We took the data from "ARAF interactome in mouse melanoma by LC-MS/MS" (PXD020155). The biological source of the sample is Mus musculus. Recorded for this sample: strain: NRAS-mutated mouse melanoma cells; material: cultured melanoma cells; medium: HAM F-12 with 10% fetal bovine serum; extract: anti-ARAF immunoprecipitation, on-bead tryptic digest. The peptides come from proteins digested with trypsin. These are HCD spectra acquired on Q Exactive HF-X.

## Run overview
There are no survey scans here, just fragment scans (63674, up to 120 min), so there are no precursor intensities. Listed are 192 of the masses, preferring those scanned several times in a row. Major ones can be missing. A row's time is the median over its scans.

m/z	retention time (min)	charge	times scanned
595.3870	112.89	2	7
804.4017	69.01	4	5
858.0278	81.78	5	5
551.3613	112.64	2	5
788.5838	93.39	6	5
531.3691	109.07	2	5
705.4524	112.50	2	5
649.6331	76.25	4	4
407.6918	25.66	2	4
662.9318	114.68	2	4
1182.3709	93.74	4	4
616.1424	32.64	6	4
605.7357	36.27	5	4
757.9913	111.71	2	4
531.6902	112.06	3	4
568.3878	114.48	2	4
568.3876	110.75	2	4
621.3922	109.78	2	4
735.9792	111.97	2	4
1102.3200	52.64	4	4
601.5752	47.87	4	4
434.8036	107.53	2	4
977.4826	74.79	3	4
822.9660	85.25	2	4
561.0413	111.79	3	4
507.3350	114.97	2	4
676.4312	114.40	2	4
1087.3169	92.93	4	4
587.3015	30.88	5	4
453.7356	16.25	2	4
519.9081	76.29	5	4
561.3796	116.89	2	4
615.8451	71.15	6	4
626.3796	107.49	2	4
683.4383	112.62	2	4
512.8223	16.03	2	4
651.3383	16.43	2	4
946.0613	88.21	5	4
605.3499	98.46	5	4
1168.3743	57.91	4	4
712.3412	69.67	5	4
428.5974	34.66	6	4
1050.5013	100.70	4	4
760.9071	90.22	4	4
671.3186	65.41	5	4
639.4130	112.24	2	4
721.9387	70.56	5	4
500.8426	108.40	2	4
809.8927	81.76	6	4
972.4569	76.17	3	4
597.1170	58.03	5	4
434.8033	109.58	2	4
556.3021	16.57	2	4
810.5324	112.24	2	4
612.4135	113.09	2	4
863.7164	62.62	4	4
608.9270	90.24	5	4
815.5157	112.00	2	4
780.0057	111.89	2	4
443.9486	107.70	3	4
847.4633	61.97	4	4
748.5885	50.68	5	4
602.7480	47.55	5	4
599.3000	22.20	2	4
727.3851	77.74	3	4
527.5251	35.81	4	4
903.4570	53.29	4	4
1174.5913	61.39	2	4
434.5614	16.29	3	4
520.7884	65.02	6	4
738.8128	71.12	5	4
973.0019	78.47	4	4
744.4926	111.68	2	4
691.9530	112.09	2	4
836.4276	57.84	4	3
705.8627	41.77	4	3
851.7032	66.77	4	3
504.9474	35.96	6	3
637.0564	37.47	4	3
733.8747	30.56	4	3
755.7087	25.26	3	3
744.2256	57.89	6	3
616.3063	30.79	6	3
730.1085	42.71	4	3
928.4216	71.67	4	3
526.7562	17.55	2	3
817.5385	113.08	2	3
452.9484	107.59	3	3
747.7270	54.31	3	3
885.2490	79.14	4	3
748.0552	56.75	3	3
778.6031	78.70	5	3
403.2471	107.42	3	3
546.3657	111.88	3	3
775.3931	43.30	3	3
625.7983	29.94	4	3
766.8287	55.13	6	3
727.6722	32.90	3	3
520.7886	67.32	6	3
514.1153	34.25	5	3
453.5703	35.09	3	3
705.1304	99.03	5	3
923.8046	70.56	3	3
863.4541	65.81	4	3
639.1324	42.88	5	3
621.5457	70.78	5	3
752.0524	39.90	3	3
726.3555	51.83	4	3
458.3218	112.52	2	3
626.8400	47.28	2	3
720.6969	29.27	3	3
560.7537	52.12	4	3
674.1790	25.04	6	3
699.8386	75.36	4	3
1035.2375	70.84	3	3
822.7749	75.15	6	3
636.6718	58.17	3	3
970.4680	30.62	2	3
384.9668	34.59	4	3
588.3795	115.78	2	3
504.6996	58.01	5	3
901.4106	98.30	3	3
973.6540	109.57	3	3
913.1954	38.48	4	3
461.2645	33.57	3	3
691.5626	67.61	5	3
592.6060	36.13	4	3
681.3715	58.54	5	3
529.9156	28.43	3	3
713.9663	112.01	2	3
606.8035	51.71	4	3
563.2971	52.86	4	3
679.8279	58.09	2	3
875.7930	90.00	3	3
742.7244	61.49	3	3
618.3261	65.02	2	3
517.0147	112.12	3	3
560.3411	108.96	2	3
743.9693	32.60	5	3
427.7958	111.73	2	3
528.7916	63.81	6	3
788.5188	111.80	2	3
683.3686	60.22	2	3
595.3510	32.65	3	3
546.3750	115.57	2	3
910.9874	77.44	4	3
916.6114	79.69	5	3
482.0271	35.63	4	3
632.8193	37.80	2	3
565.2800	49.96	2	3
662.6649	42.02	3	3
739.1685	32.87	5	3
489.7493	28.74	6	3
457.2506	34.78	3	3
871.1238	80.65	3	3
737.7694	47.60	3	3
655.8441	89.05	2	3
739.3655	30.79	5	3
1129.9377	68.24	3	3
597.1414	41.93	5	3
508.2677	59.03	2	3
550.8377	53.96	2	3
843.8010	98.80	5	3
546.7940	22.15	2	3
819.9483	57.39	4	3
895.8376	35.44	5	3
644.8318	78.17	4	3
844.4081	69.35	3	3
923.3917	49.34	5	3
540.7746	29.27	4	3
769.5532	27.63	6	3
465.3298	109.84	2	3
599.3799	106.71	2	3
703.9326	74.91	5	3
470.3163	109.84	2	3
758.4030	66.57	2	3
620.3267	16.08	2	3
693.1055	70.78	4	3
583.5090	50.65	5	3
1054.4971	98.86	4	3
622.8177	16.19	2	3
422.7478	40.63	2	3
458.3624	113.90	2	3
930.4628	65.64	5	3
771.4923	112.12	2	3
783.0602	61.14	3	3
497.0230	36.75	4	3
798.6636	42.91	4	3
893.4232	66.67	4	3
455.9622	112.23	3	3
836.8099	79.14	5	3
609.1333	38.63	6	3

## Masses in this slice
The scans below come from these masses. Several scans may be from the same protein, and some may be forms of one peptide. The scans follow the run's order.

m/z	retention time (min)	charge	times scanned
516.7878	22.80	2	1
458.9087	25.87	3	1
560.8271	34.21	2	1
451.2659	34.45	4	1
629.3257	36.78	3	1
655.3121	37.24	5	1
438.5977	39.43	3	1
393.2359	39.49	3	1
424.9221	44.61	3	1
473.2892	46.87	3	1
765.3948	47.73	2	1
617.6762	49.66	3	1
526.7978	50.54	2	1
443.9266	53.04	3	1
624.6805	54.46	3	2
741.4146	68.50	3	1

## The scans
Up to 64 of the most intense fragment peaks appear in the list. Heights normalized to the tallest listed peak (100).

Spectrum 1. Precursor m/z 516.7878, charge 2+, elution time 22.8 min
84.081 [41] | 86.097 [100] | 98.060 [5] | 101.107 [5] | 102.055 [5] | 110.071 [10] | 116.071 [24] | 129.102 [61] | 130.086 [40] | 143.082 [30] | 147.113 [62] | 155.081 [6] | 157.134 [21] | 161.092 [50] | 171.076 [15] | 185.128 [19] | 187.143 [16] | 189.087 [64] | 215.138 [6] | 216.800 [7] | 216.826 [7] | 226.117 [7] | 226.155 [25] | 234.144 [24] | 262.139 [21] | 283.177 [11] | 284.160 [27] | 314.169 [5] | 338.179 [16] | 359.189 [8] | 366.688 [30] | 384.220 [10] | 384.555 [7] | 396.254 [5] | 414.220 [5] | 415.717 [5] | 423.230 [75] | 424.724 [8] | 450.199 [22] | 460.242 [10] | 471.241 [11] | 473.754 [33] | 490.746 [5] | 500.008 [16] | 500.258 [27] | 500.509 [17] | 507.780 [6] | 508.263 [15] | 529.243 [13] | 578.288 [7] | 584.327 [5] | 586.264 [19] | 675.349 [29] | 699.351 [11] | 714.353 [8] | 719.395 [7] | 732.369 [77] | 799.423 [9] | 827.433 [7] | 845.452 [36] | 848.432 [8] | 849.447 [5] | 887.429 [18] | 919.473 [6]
Matched peaks:
mz,ion
147.113,y1 +K
234.144,y2 +S
719.395,y6
848.432,y7 +E
424.724,y7++
919.473,y8 +A
460.242,y8++
185.128,b2 +LA
314.169,b3 +E
799.423,b7
129.102,y1-H2O
130.086,y1-NH3
415.717,y7-H2O++
157.134,a2
507.780,prec-H2O++
508.263,prec-NH3++
84.081,immonium K-NH3
86.097,immonium L/I
101.107,immonium K
102.055,immonium E
Candidates: {"LAETLRDSK": "high, 99%"}
Source protein: Serine/threonine-protein kinase MRCK gamma (Cdc42bpg, Q80UW5)

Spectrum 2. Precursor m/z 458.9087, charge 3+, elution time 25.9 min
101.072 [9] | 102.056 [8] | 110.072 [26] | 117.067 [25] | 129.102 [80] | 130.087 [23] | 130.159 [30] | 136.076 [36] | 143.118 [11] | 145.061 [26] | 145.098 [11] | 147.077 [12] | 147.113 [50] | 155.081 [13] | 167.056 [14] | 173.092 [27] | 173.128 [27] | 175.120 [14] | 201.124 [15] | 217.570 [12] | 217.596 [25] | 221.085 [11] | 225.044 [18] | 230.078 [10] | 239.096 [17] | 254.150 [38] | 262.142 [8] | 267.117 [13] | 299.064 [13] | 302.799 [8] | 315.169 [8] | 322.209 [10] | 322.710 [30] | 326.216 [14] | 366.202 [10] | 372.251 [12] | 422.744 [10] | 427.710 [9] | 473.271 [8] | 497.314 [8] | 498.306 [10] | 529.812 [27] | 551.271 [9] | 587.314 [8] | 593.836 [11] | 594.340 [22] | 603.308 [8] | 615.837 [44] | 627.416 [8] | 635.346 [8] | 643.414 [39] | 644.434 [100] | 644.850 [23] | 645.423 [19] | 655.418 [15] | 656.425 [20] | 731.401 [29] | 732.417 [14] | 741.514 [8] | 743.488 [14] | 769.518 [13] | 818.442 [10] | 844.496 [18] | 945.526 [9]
Matched peaks:
mz,ion
147.113,y1 +K
594.340,y4 +YRQ
731.401,y5 +H
366.202,y5++
844.496,y6 +L
422.744,y6++
945.526,y7 +T
473.271,y7++
529.812,y8++ +L
587.314,y9++ +D
615.837,y10++ +G
145.061,b2 +SG
129.102,y1-H2O
130.087,y1-NH3
635.346,y11-H2O++
117.067,a2
230.078,GGD internal
101.072,immonium Q
110.072,immonium H
136.076,immonium Y
Candidates: {"SGGDLTLHYRQK": "high, 99%"}
Source protein: WD repeat-containing protein 48 (Wdr48, Q8BH57)

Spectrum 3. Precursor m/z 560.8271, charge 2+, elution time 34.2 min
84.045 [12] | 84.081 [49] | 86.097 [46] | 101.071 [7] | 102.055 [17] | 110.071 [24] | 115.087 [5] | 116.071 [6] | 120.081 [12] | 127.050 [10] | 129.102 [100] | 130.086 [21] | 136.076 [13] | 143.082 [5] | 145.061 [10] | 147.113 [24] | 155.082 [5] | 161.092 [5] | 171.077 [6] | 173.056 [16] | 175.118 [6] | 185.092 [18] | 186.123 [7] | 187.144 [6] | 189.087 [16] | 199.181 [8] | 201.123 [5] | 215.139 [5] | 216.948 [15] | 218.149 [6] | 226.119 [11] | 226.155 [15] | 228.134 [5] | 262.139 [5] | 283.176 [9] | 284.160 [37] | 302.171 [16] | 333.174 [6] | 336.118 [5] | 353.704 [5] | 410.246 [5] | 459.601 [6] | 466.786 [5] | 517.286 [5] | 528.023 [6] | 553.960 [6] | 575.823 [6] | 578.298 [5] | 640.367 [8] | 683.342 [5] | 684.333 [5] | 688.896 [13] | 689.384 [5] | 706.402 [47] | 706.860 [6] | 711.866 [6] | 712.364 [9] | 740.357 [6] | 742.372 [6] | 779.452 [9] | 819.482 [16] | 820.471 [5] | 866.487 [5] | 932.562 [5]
Matched peaks:
mz,ion
147.113,y1 +K
218.149,y2 +A
706.402,y6
353.704,y6++
819.482,y7 +L
410.246,y7++
932.562,y8 +L
466.786,y8++
189.087,b2 +ST
302.171,b3 +L
129.102,y1-H2O
130.086,y1-NH3
201.123,y2-NH3
171.077,b2-H2O
284.160,b3-H2O
161.092,a2
84.045,immonium Q-NH3
84.081,immonium K-NH3
86.097,immonium L/I
101.071,immonium Q
120.081,immonium F
Candidates: {"STLLFGQRAK": "high, 99%"}
Source protein: Kinesin-1 heavy chain (Kif5b, Q61768)

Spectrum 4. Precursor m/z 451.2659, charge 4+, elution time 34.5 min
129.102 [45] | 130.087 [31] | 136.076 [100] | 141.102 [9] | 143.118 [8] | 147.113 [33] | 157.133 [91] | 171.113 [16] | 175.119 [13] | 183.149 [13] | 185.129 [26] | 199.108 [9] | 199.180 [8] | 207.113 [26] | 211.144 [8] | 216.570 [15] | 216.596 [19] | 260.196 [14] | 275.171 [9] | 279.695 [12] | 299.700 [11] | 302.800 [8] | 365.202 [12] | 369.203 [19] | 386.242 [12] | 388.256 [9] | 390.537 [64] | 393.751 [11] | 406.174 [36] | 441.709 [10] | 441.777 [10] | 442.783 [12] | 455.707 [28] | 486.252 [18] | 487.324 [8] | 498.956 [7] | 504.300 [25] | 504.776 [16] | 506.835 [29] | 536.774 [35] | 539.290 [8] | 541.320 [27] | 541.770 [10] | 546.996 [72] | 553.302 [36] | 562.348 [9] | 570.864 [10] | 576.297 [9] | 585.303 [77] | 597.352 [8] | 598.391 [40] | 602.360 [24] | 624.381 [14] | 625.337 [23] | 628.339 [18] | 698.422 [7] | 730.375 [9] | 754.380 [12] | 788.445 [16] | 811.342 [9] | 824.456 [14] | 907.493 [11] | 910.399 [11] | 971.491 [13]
Matched peaks:
mz,ion
147.113,y1 +K
279.695,y4++ +VRR
393.751,y6++ +VE
506.835,y8++ +LL
570.864,y9++ +Q
698.422,y12++ +PGT
546.996,y14+++ +SR
129.102,y1-H2O
130.087,y1-NH3
441.777,y7-NH3++
562.348,y9-NH3++
541.320,EVRR internal
136.076,immonium Y
Candidates: {"YSRPGTQLLVEVRRK": "high, 99%"}
Source protein: Aminomethyltransferase, mitochondrial (Amt, Q8CFA2)
Probable second peptide in the scan: ALPTM(ox)EAHQVIK, charge 3, m/z 451.91; its peaks: b2 185.129, y2 260.196, y4 487.324, y5 624.381, y7 824.456, y8 971.491

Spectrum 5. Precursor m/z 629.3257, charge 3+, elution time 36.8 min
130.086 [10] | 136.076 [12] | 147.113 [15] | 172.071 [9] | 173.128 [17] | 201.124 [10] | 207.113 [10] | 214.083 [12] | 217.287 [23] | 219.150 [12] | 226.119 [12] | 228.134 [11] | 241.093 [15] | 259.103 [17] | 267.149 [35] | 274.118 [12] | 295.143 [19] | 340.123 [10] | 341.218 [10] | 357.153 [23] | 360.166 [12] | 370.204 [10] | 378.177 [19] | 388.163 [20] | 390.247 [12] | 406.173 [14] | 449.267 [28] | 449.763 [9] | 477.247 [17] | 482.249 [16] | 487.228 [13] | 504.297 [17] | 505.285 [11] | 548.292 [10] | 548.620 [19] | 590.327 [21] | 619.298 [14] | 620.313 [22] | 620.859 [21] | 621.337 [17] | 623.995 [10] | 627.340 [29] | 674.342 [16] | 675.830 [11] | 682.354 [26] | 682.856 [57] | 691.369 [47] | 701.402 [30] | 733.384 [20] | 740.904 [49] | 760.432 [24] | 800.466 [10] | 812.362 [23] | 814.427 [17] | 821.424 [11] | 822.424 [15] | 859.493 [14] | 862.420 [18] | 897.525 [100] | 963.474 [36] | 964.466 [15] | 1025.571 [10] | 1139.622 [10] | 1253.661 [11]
Matched peaks:
mz,ion
147.113,y1 +K
701.402,y8
800.466,y9 +V
897.525,y10 +P
449.267,y10++
1025.571,y11 +Q
1139.622,y12 +N
1253.661,y13 +N
627.340,y13++
691.369,y14++ +Q
740.904,y15++ +V
814.427,y16++ +F
172.071,b3 +GGG
259.103,b4 +S
406.173,b5 +F
130.086,y1-NH3
682.856,y14-NH3++
241.093,b4-H2O
388.163,b5-H2O
487.228,b6-H2O
378.177,a5
226.119,QP internal
228.134,VQ internal
357.153,QNN internal
Candidates: {"GGGSFVQNNQPVGLRGGGGK": "high, 99%"}
Source protein: Kinesin-1 heavy chain (Kif5b, Q61768)

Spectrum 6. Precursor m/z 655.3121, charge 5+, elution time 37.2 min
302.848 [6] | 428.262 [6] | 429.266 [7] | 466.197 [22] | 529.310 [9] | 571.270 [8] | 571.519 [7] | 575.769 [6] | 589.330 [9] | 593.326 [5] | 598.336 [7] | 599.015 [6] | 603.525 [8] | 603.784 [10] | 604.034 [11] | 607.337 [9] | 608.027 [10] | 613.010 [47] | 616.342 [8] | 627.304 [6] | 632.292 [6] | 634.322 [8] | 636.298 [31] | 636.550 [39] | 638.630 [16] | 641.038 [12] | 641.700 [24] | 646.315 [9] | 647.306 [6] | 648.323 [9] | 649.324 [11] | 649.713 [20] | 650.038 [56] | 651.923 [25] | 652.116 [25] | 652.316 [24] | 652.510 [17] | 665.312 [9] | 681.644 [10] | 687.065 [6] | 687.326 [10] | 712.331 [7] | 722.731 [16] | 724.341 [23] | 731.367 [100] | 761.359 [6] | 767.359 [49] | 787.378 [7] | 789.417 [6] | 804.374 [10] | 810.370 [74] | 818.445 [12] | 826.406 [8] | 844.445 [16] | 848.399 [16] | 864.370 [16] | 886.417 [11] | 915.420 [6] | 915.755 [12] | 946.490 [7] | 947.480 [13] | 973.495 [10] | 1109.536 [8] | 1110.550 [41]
Matched peaks: none
Candidates: no confident match

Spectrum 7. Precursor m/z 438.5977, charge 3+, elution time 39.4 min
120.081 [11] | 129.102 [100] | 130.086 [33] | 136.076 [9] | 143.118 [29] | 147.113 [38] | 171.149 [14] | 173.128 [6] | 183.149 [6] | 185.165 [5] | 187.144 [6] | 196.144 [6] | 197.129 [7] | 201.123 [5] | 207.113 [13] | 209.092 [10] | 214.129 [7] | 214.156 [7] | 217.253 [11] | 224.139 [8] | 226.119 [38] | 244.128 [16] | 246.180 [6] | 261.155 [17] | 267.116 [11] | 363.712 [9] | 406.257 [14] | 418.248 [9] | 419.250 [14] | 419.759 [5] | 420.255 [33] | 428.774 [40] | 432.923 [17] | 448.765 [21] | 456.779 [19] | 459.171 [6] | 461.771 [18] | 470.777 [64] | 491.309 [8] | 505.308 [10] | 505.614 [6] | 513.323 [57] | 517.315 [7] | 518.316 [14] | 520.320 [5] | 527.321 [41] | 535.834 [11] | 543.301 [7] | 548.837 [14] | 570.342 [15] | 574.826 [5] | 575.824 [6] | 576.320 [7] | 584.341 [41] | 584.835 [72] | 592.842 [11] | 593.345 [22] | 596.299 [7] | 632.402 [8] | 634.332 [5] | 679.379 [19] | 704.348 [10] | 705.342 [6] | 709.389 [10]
Matched peaks:
mz,ion
147.113,y1 +K
261.155,y2 +N
214.129,b2 +RG
363.712,b6++
420.255,b7++ +I
470.777,b8++ +T
527.321,b9++ +L
584.341,b10++ +N
129.102,y1-H2O
130.086,y1-NH3
244.128,y2-NH3
513.323,y8-H2O++
570.342,y10-H2O++
596.299,b5-NH3
709.389,b6-NH3
461.771,b8-H2O++
518.316,b9-H2O++
575.824,b10-NH3++
432.923,prec-NH3+++
Candidates: {"RGGRWLITLNK": "high, 99%"}
Source protein: Eukaryotic translation initiation factor 4E (Eif4e, P63073)

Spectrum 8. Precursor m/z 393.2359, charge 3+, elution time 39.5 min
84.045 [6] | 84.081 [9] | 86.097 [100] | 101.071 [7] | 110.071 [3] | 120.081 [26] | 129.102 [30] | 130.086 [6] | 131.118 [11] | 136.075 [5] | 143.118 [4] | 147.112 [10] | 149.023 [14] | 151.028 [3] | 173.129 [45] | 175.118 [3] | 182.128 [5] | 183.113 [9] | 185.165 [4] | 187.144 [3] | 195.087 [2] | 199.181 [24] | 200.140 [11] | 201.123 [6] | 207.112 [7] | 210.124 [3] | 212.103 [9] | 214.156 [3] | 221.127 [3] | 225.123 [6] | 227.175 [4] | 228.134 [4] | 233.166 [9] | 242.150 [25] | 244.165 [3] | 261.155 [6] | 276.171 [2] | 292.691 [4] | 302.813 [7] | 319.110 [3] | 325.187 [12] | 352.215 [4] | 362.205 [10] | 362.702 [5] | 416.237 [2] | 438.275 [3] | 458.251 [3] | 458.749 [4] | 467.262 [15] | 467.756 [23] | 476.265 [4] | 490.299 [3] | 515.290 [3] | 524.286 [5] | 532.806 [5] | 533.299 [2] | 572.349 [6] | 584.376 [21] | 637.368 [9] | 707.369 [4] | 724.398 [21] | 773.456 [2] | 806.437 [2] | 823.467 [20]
Matched peaks:
mz,ion
147.112,y1 +K
261.155,y2 +N
362.205,y3 +T
490.299,y4 +K
637.368,y5 +F
724.398,y6 +S
362.702,y6++
823.467,y7 +V
476.265,y8++ +Q
532.806,y9++ +L
227.175,b2 +IL
129.102,y1-H2O
130.086,y1-NH3
707.369,y6-NH3
806.437,y7-NH3
467.262,y8-H2O++
467.756,y8-NH3++
199.181,a2
200.140,QV-CO internal
214.156,LQ-CO internal
228.134,QV internal
242.150,LQ internal
276.171,FK internal
84.045,immonium Q-NH3
84.081,immonium K-NH3
86.097,immonium L/I
101.071,immonium Q
120.081,immonium F
Candidates: {"ILQVSFKTNK": "high, 99%"}
Source protein: ELAV-like protein 1 (Elavl1, P70372)

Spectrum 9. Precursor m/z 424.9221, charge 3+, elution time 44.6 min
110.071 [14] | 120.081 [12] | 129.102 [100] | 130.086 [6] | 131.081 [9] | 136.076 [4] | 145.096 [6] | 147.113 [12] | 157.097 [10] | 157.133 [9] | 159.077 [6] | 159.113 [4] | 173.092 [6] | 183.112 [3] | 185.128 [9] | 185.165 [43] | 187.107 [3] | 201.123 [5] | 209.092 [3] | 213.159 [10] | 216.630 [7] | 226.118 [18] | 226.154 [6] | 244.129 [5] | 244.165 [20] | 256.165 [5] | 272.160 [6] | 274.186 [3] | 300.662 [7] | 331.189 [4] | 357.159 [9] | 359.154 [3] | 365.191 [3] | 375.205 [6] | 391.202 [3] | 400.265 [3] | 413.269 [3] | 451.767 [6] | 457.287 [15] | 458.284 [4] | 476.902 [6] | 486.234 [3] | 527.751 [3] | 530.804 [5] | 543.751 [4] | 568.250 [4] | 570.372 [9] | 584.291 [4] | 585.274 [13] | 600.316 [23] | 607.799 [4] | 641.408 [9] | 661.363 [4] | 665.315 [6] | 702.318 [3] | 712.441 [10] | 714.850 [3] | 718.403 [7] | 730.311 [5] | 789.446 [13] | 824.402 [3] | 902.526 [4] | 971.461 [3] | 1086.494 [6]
Matched peaks:
mz,ion
147.113,y1 +K
718.403,y6
789.446,y7 +A
902.526,y8 +L
451.767,y8++
530.804,y10++ +SA
213.159,b2 +VI
129.102,y1-H2O
130.086,y1-NH3
185.165,a2
Candidates: {"VISALADLQSKK": "fairly high, 90%"}
Source protein: Kinesin-like protein KIF1C (Kif1c, O35071)

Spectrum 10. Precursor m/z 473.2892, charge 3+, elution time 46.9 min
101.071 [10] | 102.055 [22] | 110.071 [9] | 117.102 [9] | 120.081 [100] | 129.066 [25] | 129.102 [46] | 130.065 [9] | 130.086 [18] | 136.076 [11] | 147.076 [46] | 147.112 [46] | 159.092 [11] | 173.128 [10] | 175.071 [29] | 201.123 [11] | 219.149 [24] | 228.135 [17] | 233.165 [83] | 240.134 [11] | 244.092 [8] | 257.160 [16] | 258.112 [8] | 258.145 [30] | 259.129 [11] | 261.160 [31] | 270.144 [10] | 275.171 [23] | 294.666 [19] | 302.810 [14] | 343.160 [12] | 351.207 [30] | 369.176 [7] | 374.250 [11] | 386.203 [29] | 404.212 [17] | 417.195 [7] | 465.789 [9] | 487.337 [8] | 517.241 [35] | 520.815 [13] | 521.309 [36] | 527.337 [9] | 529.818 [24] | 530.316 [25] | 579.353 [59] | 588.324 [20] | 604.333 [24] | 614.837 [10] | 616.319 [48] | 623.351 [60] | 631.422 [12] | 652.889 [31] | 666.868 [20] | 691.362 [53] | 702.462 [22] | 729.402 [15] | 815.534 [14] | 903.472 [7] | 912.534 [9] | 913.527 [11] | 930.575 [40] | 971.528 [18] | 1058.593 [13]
Matched peaks:
mz,ion
147.112,y1 +K
631.422,y5
702.462,y6 +A
930.575,y8 +DL
465.789,y8++
529.818,y9++ +Q
579.353,y10++ +V
652.889,y11++ +F
261.160,b2 +LF
129.102,y1-H2O
130.086,y1-NH3
520.815,y9-H2O++
521.309,y9-NH3++
233.165,a2
343.160,VQD internal
101.071,immonium Q
120.081,immonium F
530.316,y9++ isotope
Candidates: {"LFVQDLATRVKK": "high, 99%"}
Source protein: Kinesin-1 heavy chain (Kif5b, Q61768)
Probable second peptide in the scan: SSWRVISSIEQK, charge 3, m/z 473.92; its peaks: b2 175.071, y2 275.171, y3 404.212, y5 604.333, b5 616.319, y6 691.362, b6 729.402, b8 903.472

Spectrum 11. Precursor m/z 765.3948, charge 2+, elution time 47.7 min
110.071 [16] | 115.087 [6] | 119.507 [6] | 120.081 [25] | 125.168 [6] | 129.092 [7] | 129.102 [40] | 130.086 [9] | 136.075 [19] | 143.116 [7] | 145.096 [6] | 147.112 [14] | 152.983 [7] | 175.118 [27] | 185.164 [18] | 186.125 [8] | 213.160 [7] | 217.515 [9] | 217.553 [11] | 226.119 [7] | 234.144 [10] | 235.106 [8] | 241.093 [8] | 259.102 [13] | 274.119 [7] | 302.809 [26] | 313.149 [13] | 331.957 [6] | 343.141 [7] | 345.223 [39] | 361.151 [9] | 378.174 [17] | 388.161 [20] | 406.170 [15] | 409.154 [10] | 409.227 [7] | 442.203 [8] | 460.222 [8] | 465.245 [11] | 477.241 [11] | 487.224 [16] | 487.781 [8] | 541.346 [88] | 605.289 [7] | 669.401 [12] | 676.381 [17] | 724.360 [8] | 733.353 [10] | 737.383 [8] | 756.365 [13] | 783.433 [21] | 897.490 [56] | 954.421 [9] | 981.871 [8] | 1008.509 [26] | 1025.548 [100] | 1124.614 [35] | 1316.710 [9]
Against scan 5, the neutral mass is about 356.18 Da lighter. Recurring here: that scan's b4 and b5. Moved by the same mass: that scan's y8 to 345.223 (y3 here), y10 to 541.346 (y5 here), y11 to 669.401 (y6 here), y12 to 783.433 (y7 here), y13 to 897.490 (y8 here).
Matched peaks:
mz,ion
175.118,y1 +R
345.223,y3 +GL
541.346,y5 +PV
669.401,y6 +Q
783.433,y7 +N
897.490,y8 +N
1025.548,y9 +Q
1124.614,y10 +V
259.102,b4
406.170,b5 +F
1008.509,y9-NH3
241.093,b4-H2O
388.161,b5-H2O
487.224,b6-H2O
378.174,a5
226.119,QP internal
235.106,SF internal
120.081,immonium F
Candidates: {"GGGSFVQNNQPVGLR": "high, 99%"}
Source protein: Kinesin-1 heavy chain (Kif5b, Q61768)

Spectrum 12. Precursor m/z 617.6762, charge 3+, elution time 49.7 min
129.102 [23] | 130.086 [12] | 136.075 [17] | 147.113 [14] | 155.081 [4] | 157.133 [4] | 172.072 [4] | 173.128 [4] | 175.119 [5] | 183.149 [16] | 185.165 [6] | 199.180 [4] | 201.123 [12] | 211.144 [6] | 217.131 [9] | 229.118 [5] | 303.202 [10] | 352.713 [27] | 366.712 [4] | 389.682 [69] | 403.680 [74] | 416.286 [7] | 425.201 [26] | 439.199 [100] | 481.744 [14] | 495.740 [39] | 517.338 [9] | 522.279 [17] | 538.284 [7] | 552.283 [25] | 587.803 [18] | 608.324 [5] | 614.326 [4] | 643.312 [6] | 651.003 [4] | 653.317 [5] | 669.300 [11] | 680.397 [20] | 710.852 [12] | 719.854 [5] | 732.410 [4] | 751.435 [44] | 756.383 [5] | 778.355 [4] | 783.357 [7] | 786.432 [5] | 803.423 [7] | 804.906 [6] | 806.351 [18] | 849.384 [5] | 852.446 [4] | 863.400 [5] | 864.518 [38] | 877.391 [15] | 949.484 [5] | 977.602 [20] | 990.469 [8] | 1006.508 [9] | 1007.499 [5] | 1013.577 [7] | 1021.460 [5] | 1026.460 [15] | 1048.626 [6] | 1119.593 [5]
Matched peaks:
mz,ion
147.113,y1 +K
852.446,y7
949.484,y8 +P
1006.508,y9 +G
1119.593,y10 +L
522.279,b4
732.410,b6 +PI
366.712,b6++
129.102,y1-H2O
130.086,y1-NH3
608.324,y11-NH3++
136.075,immonium Y
Candidates: {"VREHPILGPYVQDLSK": "fairly high, 90%"}
Source protein: Kinesin-like protein KIF1C (Kif1c, O35071)

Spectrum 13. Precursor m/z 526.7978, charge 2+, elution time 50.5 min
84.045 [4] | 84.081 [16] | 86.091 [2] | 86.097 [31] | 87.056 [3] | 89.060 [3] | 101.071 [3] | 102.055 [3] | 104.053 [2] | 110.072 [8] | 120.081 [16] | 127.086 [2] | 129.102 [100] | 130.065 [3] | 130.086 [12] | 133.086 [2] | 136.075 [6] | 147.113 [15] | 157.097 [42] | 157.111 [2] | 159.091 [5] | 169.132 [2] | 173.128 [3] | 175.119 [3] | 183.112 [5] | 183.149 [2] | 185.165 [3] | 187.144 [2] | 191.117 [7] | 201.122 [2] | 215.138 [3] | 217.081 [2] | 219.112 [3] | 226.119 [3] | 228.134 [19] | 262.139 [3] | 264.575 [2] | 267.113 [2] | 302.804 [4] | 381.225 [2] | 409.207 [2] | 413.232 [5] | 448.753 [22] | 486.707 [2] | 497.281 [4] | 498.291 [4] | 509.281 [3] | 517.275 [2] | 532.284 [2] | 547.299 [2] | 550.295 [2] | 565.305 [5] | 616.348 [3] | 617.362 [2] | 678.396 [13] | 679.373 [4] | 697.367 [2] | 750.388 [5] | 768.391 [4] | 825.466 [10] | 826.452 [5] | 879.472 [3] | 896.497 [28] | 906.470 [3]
Matched peaks:
mz,ion
147.113,y1 +K
262.139,y2 +D
409.207,y3 +F
565.305,y4 +R
678.396,y5 +I
825.466,y6 +F
413.232,y6++
896.497,y7 +A
448.753,y7++
498.291,y8++ +V
157.097,b2 +GV
228.134,b3 +A
906.470,b8
130.086,y1-NH3
547.299,y4-H2O
879.472,y7-NH3
129.102,a2
191.117,AF-CO internal
219.112,AF internal
532.284,IRFD internal
84.081,immonium K-NH3
86.097,immonium L/I
120.081,immonium F
Candidates: {"GVAFIRFDK": "high, 99%"}
Source protein: ELAV-like protein 1 (Elavl1, P70372)

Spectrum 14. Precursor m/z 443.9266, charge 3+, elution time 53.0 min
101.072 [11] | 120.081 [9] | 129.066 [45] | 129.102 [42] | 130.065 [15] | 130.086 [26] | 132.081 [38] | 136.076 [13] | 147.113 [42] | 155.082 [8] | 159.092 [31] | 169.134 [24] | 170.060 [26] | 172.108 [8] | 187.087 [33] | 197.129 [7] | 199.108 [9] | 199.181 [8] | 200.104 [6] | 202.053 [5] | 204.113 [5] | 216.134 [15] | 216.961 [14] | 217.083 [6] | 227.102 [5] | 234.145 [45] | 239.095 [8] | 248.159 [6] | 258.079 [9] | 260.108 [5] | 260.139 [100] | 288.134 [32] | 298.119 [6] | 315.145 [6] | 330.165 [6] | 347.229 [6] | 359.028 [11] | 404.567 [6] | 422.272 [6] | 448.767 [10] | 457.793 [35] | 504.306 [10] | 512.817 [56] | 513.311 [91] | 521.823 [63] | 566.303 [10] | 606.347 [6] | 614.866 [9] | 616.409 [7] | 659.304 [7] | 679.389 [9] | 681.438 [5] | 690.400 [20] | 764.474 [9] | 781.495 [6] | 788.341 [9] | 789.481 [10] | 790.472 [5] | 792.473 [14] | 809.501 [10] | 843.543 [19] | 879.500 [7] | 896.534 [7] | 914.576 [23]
Matched peaks:
mz,ion
147.113,y1 +K
234.145,y2 +S
347.229,y3 +I
616.409,y5 +RL
843.543,y7 +NL
422.272,y7++
914.576,y8 +A
457.793,y8++
521.823,y9++ +Q
614.866,y10++ +W
288.134,b2 +TW
129.102,y1-H2O
130.086,y1-NH3
216.134,y2-H2O
512.817,y9-H2O++
513.311,y9-NH3++
606.347,y10-NH3++
260.139,a2
172.108,QA-CO internal
200.104,QA internal
315.145,WQ internal
101.072,immonium Q
159.092,immonium W
Candidates: {"TWQANLRLISK": "high, 99%"}
Source protein: Eukaryotic translation initiation factor 4E (Eif4e, P63073)

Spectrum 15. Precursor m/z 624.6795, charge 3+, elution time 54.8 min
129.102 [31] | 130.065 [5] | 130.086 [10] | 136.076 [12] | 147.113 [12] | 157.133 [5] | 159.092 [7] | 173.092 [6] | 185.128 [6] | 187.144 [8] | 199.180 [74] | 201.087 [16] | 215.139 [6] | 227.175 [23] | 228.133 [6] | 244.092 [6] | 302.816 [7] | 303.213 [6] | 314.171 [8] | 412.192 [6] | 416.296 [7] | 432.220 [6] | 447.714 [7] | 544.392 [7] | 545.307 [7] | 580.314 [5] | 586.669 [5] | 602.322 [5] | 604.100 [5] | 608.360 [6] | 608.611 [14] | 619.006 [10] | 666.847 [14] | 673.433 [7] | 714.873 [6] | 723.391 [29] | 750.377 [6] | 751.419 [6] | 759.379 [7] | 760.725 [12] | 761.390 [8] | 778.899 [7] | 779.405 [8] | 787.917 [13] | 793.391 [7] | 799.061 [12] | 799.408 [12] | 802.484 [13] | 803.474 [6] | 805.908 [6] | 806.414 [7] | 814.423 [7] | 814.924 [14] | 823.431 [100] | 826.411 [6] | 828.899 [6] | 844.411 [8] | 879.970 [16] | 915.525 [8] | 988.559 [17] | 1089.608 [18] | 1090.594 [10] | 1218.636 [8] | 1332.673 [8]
Matched peaks:
mz,ion
147.113,y1 +K
303.213,y2 +R
416.296,y3 +L
544.392,y4 +K
673.433,y5 +E
802.484,y6 +E
988.559,y7 +W
1089.608,y8 +T
545.307,y8++
1218.636,y9 +E
1332.673,y10 +N
666.847,y10++
723.391,y11++ +L
787.917,y12++ +E
823.431,y13++ +A
879.970,y14++ +I
227.175,b2 +II
129.102,y1-H2O
130.086,y1-NH3
714.873,y11-NH3++
778.899,y12-H2O++
779.405,y12-NH3++
814.423,y13-H2O++
814.924,y13-NH3++
199.180,a2
619.006,prec-NH3+++
157.133,IA-CO internal
173.092,AE-CO internal
185.128,IA internal
201.087,AE internal
228.133,LN internal
244.092,NE internal
314.171,IAE internal
159.092,immonium W
Candidates: {"IIAELNETWEEKLRK": "high, 99%"}
Source protein: Kinesin-like protein KIF1C (Kif1c, O35071) (or a close relative)

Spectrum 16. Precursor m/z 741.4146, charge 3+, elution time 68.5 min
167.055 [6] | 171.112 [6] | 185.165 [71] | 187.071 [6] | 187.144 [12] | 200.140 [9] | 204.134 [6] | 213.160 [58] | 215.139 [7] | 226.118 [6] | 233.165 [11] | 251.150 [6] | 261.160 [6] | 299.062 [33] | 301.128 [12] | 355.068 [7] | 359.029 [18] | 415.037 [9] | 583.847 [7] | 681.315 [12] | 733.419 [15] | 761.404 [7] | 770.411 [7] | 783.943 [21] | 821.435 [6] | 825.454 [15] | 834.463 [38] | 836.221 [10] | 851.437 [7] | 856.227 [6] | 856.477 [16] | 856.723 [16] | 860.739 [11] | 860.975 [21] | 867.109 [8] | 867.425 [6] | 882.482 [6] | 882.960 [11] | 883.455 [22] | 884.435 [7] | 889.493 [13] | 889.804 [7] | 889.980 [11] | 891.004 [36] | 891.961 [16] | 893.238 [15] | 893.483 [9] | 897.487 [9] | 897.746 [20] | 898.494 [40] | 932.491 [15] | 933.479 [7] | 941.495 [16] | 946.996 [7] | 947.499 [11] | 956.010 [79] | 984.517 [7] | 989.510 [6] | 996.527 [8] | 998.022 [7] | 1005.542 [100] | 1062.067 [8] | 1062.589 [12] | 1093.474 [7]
Matched peaks:
mz,ion
825.454,y6
733.419,y13++
783.943,y14++ +T
834.463,y15++ +T
898.494,y16++ +Q
956.010,y17++ +D
1005.542,y18++ +V
1062.067,y19++ +L
213.160,b2 +VL
889.493,y16-H2O++
889.980,y16-NH3++
946.996,y17-H2O++
947.499,y17-NH3++
996.527,b10-H2O
185.165,a2
171.112,GL internal
233.165,FI-CO internal
261.160,FI internal
Candidates: {"VLVDQTTGLSRGVAFIRFDK": "fairly high, 90%"}
Source protein: ELAV-like protein 1 (Elavl1, P70372)

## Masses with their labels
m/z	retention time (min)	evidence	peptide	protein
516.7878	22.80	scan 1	LAETLRDSK	Cdc42bpg
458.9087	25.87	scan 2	SGGDLTLHYRQK	Wdr48
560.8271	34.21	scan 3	STLLFGQRAK	Kif5b
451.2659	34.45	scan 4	YSRPGTQLLVEVRRK	Amt
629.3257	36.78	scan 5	GGGSFVQNNQPVGLRGGGGK	Kif5b
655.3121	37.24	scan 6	unassigned	-
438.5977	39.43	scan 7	RGGRWLITLNK	Eif4e
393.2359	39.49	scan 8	ILQVSFKTNK	Elavl1
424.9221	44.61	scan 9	VISALADLQSKK	Kif1c
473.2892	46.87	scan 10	LFVQDLATRVKK	Kif5b
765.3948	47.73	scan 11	GGGSFVQNNQPVGLR	Kif5b
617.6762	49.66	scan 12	VREHPILGPYVQDLSK	Kif1c
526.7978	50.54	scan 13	GVAFIRFDK	Elavl1
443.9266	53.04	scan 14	TWQANLRLISK	Eif4e
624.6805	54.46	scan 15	IIAELNETWEEKLRK	Kif1c (or a close relative)
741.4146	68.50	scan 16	VLVDQTTGLSRGVAFIRFDK	Elavl1

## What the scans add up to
- Scans 3, 5, 10 and 11: 4 peptides of Kinesin-1 heavy chain (Kif5b, Q61768). These scans cover residues 314-323, 802-813 and 942-961 of its 963 residues.
- Scans 7 and 14: 2 peptides of Eukaryotic translation initiation factor 4E (Eif4e, P63073). These scans cover residues 55-65 and 109-119 of its 217 residues.
- Scans 8, 13 and 16: 3 peptides of ELAV-like protein 1 (Elavl1, P70372). These scans cover residues 137-156 and 314-323 of its 326 residues.
- Scans 9, 12 and 15: 3 peptides of Kinesin-like protein KIF1C (Kif1c, O35071). These scans cover residues 168-183, 281-292 and 450-464 of its 1100 residues. 1 of the peptides could also come from a close relative.